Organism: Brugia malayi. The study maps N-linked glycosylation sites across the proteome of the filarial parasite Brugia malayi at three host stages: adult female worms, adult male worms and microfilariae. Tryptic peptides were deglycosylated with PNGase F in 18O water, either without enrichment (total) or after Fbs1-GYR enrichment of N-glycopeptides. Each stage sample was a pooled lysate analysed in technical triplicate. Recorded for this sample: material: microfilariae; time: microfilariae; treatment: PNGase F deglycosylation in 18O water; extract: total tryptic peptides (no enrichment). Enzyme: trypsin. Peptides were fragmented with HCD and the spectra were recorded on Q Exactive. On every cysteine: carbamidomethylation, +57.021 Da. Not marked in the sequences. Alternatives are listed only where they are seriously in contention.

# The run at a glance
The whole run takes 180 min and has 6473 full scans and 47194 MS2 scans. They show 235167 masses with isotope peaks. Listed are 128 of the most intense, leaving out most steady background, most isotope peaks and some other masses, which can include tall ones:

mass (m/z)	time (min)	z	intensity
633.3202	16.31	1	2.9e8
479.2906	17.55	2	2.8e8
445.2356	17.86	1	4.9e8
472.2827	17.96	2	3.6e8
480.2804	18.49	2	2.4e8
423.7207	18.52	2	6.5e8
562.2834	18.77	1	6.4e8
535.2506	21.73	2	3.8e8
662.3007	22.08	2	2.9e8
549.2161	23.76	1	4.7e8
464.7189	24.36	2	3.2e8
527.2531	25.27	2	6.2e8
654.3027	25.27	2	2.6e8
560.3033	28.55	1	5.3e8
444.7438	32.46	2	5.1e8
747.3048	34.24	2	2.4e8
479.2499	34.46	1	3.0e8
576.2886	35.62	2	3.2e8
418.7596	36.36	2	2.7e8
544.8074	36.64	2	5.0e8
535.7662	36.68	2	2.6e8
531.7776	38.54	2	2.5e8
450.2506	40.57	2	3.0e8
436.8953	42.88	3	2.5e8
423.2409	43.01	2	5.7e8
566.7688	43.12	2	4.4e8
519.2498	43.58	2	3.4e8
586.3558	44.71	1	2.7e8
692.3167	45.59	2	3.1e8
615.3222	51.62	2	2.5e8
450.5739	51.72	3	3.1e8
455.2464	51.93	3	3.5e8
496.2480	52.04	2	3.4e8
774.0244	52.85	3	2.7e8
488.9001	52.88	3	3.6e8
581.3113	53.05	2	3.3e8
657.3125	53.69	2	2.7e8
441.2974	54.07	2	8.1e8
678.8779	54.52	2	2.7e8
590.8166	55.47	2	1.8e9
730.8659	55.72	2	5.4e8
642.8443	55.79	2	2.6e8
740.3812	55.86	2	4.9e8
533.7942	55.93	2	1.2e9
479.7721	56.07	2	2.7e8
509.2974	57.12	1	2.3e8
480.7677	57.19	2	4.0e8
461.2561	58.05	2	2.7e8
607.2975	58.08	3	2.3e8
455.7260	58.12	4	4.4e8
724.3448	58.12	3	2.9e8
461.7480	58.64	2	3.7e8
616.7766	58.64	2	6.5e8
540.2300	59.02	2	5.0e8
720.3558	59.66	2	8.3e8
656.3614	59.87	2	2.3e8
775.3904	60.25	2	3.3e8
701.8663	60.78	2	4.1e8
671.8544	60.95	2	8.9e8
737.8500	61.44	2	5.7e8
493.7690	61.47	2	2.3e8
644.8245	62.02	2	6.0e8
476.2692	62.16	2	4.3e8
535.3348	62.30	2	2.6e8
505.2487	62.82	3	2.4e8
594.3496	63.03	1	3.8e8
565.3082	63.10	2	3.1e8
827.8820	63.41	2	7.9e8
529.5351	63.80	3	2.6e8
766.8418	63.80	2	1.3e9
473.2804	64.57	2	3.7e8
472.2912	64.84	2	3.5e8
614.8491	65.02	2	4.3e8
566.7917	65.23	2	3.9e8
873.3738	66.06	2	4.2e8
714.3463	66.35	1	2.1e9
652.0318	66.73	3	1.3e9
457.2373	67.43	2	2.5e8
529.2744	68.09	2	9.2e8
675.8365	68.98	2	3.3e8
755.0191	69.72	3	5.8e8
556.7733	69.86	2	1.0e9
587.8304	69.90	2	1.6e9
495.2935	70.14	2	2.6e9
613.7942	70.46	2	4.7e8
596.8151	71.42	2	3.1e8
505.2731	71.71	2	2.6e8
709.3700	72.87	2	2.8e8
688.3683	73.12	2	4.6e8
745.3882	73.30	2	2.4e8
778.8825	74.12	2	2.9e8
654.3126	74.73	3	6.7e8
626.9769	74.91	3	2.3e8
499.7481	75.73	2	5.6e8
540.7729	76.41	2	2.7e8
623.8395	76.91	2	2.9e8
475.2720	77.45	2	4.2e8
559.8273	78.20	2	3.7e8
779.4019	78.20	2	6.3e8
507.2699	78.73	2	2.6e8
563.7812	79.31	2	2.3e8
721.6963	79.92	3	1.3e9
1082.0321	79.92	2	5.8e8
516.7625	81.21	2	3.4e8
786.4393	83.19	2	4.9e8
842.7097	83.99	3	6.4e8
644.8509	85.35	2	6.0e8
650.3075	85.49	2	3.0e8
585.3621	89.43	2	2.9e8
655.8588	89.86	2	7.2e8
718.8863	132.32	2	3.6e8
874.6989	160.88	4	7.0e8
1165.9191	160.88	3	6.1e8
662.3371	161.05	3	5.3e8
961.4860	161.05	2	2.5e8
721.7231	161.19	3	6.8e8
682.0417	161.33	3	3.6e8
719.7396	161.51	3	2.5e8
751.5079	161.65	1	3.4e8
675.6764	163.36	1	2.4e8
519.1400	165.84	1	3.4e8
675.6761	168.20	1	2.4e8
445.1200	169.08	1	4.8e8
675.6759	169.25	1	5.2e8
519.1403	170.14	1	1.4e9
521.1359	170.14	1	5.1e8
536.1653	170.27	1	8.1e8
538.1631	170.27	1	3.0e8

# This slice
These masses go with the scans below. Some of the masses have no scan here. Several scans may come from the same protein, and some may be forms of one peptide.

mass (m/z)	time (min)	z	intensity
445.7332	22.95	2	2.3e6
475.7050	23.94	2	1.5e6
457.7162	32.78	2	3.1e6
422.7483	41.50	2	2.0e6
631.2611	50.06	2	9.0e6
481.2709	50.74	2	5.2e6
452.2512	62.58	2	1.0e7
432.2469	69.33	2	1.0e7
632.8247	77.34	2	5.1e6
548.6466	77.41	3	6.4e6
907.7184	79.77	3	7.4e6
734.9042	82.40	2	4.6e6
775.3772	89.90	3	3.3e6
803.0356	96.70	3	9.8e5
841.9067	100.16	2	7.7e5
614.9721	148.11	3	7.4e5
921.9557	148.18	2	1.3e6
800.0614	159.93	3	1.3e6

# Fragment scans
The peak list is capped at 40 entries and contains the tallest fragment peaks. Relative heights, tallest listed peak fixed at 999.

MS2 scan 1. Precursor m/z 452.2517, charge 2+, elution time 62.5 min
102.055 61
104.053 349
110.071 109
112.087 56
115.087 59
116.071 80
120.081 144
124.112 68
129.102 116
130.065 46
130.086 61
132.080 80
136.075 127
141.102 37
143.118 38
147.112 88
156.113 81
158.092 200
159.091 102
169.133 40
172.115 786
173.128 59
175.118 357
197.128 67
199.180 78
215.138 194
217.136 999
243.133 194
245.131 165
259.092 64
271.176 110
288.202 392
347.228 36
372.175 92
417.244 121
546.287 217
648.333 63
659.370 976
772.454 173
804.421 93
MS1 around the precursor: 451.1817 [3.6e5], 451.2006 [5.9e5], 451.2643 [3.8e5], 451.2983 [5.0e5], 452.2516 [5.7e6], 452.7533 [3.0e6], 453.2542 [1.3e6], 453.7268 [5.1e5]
Annotated peaks:
y1	175.118
y2	288.202
y3	417.244
y4	546.287
y5	659.370
y6	772.454
b2	245.131
y1-NH3	158.092
y2-NH3	271.176
a2	217.136
int(LE-CO)	215.138
int(LE)	243.133
int(EE)	259.092
int(LEE)	372.175
immonium E	102.055
immonium M	104.053
immonium R-NH3	112.087
Match: MILEELR [98%]
Source protein: BMA-NPP-9, isoform f (Bma-npp-9, A0A1I9G0Y7)

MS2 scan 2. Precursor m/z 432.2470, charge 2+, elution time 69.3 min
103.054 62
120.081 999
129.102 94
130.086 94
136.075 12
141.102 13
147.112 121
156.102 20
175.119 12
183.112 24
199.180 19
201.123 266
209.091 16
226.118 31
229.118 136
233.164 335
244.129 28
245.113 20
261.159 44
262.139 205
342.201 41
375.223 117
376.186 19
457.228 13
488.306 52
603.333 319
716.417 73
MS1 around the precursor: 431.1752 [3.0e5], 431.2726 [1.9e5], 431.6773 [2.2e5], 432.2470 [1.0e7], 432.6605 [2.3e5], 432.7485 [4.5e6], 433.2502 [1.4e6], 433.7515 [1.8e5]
Annotated peaks:
y1	147.112
y2	262.139
y3	375.223
y4	488.306
y5	603.333
y6	716.417
b2	261.159
b3	376.186
y1-H2O	129.102
y1-NH3	130.086
y2-H2O	244.129
y2-NH3	245.113
a2	233.164
int(ID-CO)	201.123
int(ID)	229.118
int(IDI)	342.201
int(DILD)	457.228
immonium F	120.081
Match: FIDILDK [99%]
Source protein: BMA-NPP-9, isoform f (Bma-npp-9, A0A1I9G0Y7)

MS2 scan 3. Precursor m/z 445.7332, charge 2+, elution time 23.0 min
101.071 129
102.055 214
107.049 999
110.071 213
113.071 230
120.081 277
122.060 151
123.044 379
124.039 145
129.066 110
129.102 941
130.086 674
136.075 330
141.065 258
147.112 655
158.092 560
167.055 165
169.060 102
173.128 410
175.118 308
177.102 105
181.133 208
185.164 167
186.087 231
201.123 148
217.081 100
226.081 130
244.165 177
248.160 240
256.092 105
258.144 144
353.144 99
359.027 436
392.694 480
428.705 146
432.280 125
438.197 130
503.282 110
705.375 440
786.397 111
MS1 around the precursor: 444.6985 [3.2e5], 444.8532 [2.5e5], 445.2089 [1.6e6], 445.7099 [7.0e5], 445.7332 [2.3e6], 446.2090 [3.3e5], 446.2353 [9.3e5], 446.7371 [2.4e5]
Annotated peaks:
y1	147.112
y2	248.160
y4	432.280
y7	705.375
b2	186.087
y1-H2O	129.102
y1-NH3	130.086
b2-NH3	169.060
b3-NH3	226.081
a2	158.092
immonium E	102.055
Match: NAGSEALTK [99%]
Source protein: BMA-NPP-9, isoform f (Bma-npp-9, A0A1I9G0Y7)

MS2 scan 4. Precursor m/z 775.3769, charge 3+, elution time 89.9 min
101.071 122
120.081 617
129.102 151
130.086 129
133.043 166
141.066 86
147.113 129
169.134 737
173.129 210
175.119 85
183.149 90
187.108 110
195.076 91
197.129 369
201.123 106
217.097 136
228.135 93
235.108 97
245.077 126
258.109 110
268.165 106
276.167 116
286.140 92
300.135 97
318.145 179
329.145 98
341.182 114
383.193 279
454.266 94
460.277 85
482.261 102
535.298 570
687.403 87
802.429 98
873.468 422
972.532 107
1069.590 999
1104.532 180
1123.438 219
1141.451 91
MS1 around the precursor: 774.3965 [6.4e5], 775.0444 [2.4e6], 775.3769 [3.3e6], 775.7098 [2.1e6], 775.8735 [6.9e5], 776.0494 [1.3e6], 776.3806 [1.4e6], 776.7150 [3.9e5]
Annotated peaks:
y1	147.113
y4	460.277
y6	687.403
y7	802.429
y8	873.468
y9	972.532
y10	1069.590
y10++	535.298
b2	235.108
b11	1141.451
y1-H2O	129.102
y1-NH3	130.086
b2-H2O	217.097
b3-H2O	318.145
b11-H2O	1123.438
int(PV-CO)	169.134
int(TV-CO)	173.129
int(PV)	197.129
int(TV)	201.123
int(VQ)	228.135
int(DE)	245.077
int(QE)	258.109
int(PVA)	268.165
int(VAD)	286.140
int(QEA)	329.145
int(PVAD)	383.193
int(PVADV)	482.261
immonium Q	101.071
immonium F	120.081
immonium C(cam)	133.043
Match: FSTVDESGCGTIPVADVQEALK isolated at M+1 [90%]
Source protein: BMA-PLST-1 (Bma-plst-1, A0A0H5S723)

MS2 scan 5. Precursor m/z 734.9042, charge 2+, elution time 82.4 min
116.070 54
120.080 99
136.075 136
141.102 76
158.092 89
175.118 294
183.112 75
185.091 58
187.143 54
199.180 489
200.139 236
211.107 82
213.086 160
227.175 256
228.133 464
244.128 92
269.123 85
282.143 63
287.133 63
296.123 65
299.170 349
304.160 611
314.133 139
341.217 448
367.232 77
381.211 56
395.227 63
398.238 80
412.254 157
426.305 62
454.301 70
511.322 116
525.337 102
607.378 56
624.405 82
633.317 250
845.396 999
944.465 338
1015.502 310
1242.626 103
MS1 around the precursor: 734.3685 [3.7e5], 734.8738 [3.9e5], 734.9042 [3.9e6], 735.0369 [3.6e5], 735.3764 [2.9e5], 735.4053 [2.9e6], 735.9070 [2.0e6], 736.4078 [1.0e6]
Annotated peaks:
y1	175.118
y2	304.160
y5	633.317
y7	845.396
y8	944.465
y9	1015.502
y11	1242.626
b2	227.175
b3	341.217
b4	454.301
b5	525.337
b6	624.405
y1-NH3	158.092
y2-NH3	287.133
b6-NH3	607.378
a2	199.180
a4	426.305
int(PD-CO)	185.091
int(IN-CO)	200.139
int(PD)	213.086
int(IN)	228.133
int(PDT-H2O)	296.123
int(NLA)	299.170
int(PDT)	314.133
int(NLAV)	398.238
int(INLA)	412.254
Match: LINLAVPDTIDER [99%]
Source protein: BMA-PLST-1 (Bma-plst-1, A0A0H5S723)

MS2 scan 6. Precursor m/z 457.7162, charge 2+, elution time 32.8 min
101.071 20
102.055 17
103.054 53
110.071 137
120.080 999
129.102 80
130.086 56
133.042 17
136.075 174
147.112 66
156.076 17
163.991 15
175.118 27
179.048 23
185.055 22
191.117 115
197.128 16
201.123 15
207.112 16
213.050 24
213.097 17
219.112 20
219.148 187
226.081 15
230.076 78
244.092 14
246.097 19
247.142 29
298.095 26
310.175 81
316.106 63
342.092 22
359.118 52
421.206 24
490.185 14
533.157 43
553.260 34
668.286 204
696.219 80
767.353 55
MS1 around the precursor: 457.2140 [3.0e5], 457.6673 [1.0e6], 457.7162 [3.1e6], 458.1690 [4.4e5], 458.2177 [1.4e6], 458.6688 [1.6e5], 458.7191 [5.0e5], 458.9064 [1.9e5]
Annotated peaks:
y1	147.112
y2	310.175
y4	553.260
y5	668.286
y6	767.353
b2	247.142
y1-H2O	129.102
y1-NH3	130.086
y3-H2O	421.206
a2	219.148
int(NE-H2O)	226.081
int(DN)	230.076
int(NE)	244.092
int(DNE)	359.118
immonium E	102.055
immonium F	120.080
immonium Y	136.075
Match: FVDNEYK [98%]
Source protein: BMA-NPP-9, isoform f (Bma-npp-9, A0A1I9G0Y7)

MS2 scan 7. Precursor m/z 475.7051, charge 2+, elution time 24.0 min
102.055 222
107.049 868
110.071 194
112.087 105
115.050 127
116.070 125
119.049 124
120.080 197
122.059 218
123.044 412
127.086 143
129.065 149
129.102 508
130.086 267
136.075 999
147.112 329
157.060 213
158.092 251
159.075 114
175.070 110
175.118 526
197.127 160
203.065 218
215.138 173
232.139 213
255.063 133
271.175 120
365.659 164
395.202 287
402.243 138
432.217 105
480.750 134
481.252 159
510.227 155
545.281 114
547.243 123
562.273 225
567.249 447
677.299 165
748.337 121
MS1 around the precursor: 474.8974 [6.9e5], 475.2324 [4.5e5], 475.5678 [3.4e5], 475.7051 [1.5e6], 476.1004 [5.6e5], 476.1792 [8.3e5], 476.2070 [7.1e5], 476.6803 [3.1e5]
Annotated peaks:
y1	175.118
y4	402.243
y5	562.273
y6	677.299
y7	748.337
b2	203.065
y1-NH3	158.092
y2-NH3	271.175
a2	175.070
immonium R-NH3	112.087
Match: SDADCGGLR [99%]
Source protein: Bm5250 (Bm5250, A0A0K0JI47)

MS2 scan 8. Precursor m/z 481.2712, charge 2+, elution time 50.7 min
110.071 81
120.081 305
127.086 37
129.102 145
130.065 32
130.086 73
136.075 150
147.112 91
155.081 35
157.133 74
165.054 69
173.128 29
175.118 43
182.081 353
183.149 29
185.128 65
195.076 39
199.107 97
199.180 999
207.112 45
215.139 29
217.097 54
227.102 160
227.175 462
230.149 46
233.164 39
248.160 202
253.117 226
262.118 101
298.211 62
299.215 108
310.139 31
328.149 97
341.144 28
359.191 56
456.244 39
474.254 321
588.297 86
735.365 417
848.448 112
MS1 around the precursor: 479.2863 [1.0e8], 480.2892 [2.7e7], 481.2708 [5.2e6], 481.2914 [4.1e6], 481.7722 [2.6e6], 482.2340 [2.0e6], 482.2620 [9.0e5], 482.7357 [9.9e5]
Annotated peaks:
y1	147.112
y2	248.160
y4	474.254
y5	588.297
y6	735.365
y7	848.448
b2	227.175
y1-H2O	129.102
y1-NH3	130.086
y2-H2O	230.149
y3-H2O	359.191
y4-H2O	456.244
a2	199.180
int(PE-CO)	199.107
int(PE)	227.102
int(FN)	262.118
int(PET-H2O)	310.139
int(PET)	328.149
int(NPE)	341.144
immonium F	120.081
Match: ILFNPETK [99%]
Source protein: BMA-NPP-9, isoform f (Bma-npp-9, A0A1I9G0Y7)

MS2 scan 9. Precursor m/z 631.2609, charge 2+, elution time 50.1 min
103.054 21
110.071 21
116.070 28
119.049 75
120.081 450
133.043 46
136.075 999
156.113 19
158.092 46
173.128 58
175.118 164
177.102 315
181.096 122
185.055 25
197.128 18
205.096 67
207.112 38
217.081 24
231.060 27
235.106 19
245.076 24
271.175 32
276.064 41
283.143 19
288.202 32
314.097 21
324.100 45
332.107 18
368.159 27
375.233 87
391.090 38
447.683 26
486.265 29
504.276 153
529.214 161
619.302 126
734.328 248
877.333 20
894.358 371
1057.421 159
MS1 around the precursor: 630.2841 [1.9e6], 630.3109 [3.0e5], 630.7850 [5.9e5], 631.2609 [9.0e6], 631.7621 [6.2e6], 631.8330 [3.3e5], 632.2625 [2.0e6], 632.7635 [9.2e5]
Annotated peaks:
y1	175.118
y2	288.202
y3	375.233
y4	504.276
y5	619.302
y6	734.328
y7	894.358
y7++	447.683
y8	1057.421
y8++	529.214
b2	205.096
b3	368.159
y1-NH3	158.092
y2-NH3	271.175
y4-H2O	486.265
y7-NH3	877.333
a2	177.102
int(ES)	217.081
int(DD)	231.060
int(DE)	245.076
int(CD)	276.064
int(DES-H2O)	314.097
int(YC)	324.100
int(DES)	332.107
int(CDD)	391.090
immonium F	120.081
immonium C(cam)	133.043
immonium Y	136.075
Match: GFYCDDESIR [99%]
Source protein: AcidPPc domain-containing protein (Bma-plpp-1.1, A0A4E9FDJ2)

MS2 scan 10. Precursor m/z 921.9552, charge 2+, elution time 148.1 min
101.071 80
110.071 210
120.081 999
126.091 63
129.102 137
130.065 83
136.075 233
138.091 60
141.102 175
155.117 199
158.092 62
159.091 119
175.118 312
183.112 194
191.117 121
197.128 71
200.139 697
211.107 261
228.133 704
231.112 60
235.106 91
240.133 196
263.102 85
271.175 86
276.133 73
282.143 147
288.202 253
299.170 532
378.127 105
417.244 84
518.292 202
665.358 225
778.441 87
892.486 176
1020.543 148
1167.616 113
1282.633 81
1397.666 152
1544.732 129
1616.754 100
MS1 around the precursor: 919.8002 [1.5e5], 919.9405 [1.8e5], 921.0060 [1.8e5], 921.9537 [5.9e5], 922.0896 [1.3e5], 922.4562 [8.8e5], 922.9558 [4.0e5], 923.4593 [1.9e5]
Annotated peaks:
y1	175.118
y2	288.202
y3	417.244
y4	518.292
y5	665.358
y6	778.441
y7	892.486
y8	1020.543
y9	1167.616
y10	1282.633
y11	1397.666
y12	1544.732
b2	228.133
b3	299.170
y1-NH3	158.092
b2-NH3	211.107
b3-NH3	282.143
a2	200.139
a3	271.175
int(FD-CO)	235.106
int(FD)	263.102
int(FQ)	276.133
int(FDD)	378.127
immonium Q	101.071
immonium F	120.081
Match: NLAFDDFQNLFTELR [99%]
Source protein: BMA-PLST-1 (Bma-plst-1, A0A0H5S723)

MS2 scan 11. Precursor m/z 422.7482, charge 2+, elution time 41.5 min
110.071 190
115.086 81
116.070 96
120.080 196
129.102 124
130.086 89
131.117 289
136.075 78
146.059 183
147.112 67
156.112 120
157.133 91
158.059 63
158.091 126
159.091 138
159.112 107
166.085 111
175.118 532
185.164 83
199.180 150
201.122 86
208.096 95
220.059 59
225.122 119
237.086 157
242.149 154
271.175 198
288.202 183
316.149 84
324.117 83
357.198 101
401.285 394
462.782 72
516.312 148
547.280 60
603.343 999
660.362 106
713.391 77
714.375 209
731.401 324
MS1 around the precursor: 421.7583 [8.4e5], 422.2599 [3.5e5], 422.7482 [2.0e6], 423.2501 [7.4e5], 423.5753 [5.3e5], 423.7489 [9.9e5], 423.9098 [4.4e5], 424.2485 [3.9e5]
Annotated peaks:
y1	175.118
y2	288.202
y3	401.285
y4	516.312
y5	603.343
y6	731.401
b2	242.149
y1-NH3	158.091
y2-NH3	271.175
y6-H2O	713.391
y6-NH3	714.375
y6-H2O++	357.198
b2-NH3	225.122
int(SDI)	316.149
Match: IQSDILR [99%]
Source protein: BMA-NPP-9, isoform f (Bma-npp-9, A0A1I9G0Y7)

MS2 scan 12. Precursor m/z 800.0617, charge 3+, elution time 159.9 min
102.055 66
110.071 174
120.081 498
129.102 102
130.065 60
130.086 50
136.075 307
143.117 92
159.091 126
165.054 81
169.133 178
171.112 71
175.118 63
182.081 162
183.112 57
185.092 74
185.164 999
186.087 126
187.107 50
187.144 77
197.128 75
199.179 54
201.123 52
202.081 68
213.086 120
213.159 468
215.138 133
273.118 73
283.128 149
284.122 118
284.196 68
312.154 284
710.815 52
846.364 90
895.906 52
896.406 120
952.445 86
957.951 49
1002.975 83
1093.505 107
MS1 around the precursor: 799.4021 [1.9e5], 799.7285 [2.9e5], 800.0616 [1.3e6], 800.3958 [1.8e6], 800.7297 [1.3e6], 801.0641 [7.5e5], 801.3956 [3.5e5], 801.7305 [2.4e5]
Annotated peaks: none made
Match: unassigned

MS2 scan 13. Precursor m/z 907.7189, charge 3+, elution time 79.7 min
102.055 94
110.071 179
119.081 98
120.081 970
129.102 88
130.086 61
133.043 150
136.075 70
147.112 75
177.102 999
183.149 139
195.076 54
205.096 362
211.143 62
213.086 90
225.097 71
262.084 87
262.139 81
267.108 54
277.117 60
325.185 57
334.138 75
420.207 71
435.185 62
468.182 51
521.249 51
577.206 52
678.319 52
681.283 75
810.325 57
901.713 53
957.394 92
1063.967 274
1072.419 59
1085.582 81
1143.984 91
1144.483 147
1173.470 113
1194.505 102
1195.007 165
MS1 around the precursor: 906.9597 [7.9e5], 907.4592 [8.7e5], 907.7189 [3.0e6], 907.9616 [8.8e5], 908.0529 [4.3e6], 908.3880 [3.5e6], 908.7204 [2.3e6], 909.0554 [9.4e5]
Annotated peaks:
y1	147.112
y2	262.139
y4	420.207
y5	521.249
y6	681.283
y7	810.325
y8	957.394
y9	1072.419
y10	1173.470
y18++	1063.967
y19++	1143.984
y20++	1194.505
b2	205.096
b3	334.138
b4	435.185
y1-H2O	129.102
y1-NH3	130.086
b5-H2O	577.206
a2	177.102
prec-H2O+++	901.713
int(PI-CO)	183.149
int(PI)	211.143
int(SH)	225.097
int(TC)	262.084
int(HE)	267.108
int(FE)	277.117
int(PIN)	325.185
int(NSHE)	468.182
int(PINSHE)	678.319
immonium E	102.055
immonium H	110.071
immonium F	120.081
immonium C(cam)	133.043
immonium Y	136.075
y19++ 13C	1144.483
y20++ 13C	1195.007
Match: GFETCPINSHEYITDFECTGTDK [99%]
Source protein: AcidPPc domain-containing protein (Bma-plpp-1.1, A0A4E9FDJ2)

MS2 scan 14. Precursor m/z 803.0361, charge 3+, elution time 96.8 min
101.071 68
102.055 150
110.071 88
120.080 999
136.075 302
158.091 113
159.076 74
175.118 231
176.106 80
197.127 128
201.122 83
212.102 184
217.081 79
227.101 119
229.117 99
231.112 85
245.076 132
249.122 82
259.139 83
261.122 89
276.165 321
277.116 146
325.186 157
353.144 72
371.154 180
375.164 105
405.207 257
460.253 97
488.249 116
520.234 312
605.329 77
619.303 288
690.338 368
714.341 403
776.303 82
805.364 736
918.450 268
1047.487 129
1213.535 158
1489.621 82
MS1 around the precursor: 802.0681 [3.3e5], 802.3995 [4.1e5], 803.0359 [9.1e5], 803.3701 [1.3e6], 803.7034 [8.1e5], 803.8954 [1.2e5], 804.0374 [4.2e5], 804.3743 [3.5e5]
Annotated peaks:
y1	175.118
y2	276.165
y3	405.207
y4	520.234
y5	619.303
y6	690.338
y7	805.364
y8	918.450
y9	1047.487
b2	261.122
b3	375.164
b4	488.249
b6	714.341
b11	1213.535
y1-NH3	158.091
y2-NH3	259.139
a4	460.253
int(GT)	159.076
int(ID-CO)	201.122
int(PN)	212.102
int(TD)	217.081
int(PE)	227.101
int(ID)	229.117
int(DE)	245.076
int(EF-CO)	249.122
int(EF)	277.116
int(PNL)	325.186
int(PGTD)	371.154
immonium E	102.055
immonium F	120.080
immonium Y	136.075
Match: YPNLPEPGTDEFEIDAVDETR [99%]
Source protein: BMA-PLST-1 (Bma-plst-1, A0A0H5S723)

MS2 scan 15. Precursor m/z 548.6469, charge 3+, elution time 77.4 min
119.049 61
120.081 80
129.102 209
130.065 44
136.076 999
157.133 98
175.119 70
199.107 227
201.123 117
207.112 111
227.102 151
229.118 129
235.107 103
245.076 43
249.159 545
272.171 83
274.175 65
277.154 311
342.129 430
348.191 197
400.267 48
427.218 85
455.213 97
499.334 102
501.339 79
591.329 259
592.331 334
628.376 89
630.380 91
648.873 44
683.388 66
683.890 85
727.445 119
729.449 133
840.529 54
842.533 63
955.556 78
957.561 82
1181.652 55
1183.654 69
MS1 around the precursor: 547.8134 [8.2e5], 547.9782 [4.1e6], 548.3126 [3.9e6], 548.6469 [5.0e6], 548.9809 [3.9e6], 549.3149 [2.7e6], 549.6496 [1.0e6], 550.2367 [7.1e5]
Annotated peaks:
y1	175.119
y2	272.171
y3	400.267
y4	499.334
y5	628.376
y6	727.445
y7	840.529
y8	955.556
y10	1181.652
y10++	591.329
y12++	683.388
b2	277.154
b3	348.191
a2	249.159
int(PE-CO)	199.107
int(DI-CO)	201.123
int(YA-CO)	207.112
int(PE)	227.102
int(DI)	229.118
int(YA)	235.107
int(ED)	245.076
int(PED)	342.129
int(LPED)	455.213
immonium Y	136.076
y12++ 13C	683.890
Match: IYALPEDIVEVKPR isolated at M+2 [99%]
Source protein: BMA-PLST-1 (Bma-plst-1, A0A0H5S723)

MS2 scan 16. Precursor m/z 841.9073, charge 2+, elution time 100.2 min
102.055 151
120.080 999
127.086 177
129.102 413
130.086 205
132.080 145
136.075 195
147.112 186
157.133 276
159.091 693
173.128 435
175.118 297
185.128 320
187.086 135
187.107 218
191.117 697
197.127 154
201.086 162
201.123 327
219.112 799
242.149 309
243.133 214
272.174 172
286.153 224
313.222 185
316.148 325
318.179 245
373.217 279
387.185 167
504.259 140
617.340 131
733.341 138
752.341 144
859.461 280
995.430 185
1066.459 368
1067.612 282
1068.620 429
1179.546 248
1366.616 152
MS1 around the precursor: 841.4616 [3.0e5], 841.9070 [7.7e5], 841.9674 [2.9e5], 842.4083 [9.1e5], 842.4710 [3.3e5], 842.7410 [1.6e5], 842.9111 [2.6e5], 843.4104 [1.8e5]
Annotated peaks:
y1	147.112
y6	752.341
y8	995.430
y9	1066.459
y10	1179.546
b2	219.112
b3	318.179
b4	504.259
b5	617.340
y1-H2O	129.102
y1-NH3	130.086
y3-H2O	387.185
a2	191.117
int(LA-CO)	157.133
int(LA)	185.128
int(AE)	201.086
int(VW)	286.153
immonium E	102.055
immonium F	120.080
immonium W	159.091
Match: AFVWLAQDFAEEEK [99%]
Source protein: BMA-NPP-9, isoform f (Bma-npp-9, A0A1I9G0Y7)

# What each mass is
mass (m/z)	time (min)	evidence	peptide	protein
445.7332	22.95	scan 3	NAGSEALTK	Bma-npp-9
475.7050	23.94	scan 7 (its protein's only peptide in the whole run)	SDADCGGLR	Bm5250 (A0A0K0JI47) (rests on one peptide)
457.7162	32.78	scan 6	FVDNEYK	Bma-npp-9
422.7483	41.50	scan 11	IQSDILR	Bma-npp-9
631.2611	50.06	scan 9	GFYCDDESIR	Bma-plpp-1.1
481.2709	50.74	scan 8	ILFNPETK	Bma-npp-9
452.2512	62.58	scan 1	MILEELR	Bma-npp-9
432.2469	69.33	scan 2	FIDILDK	Bma-npp-9
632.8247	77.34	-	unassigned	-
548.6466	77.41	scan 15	IYALPEDIVEVKPR isolated at M+2	Bma-plst-1
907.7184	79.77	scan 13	GFETCPINSHEYITDFECTGTDK	Bma-plpp-1.1
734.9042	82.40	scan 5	LINLAVPDTIDER	Bma-plst-1
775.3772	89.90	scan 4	FSTVDESGCGTIPVADVQEALK isolated at M+1	Bma-plst-1
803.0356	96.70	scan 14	YPNLPEPGTDEFEIDAVDETR	Bma-plst-1
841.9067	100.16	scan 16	AFVWLAQDFAEEEK	Bma-npp-9
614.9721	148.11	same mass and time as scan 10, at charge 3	NLAFDDFQNLFTELR	Bma-plst-1
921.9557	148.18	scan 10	NLAFDDFQNLFTELR	Bma-plst-1
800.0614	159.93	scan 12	unassigned	-

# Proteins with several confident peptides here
- Scans 1, 2, 3, 6, 8, 11 and 16: 7 peptides of BMA-NPP-9, isoform f (Bma-npp-9, A0A1I9G0Y7). These scans cover residues 73-79, 90-96, 106-112, 398-406, 458-464, 515-528 and 932-939 of its 1212 residues.
- Scans 4, 5, 10, 14 and 15: 5 peptides of BMA-PLST-1 (Bma-plst-1, A0A0H5S723). These scans cover residues 70-91, 114-128, 214-226, 416-436 and 637-650 of its 681 residues.
- Scans 9 and 13: 2 peptides of AcidPPc domain-containing protein (Bma-plpp-1.1, A0A4E9FDJ2). These scans cover residues 36-45 and 146-168 of its 400 residues.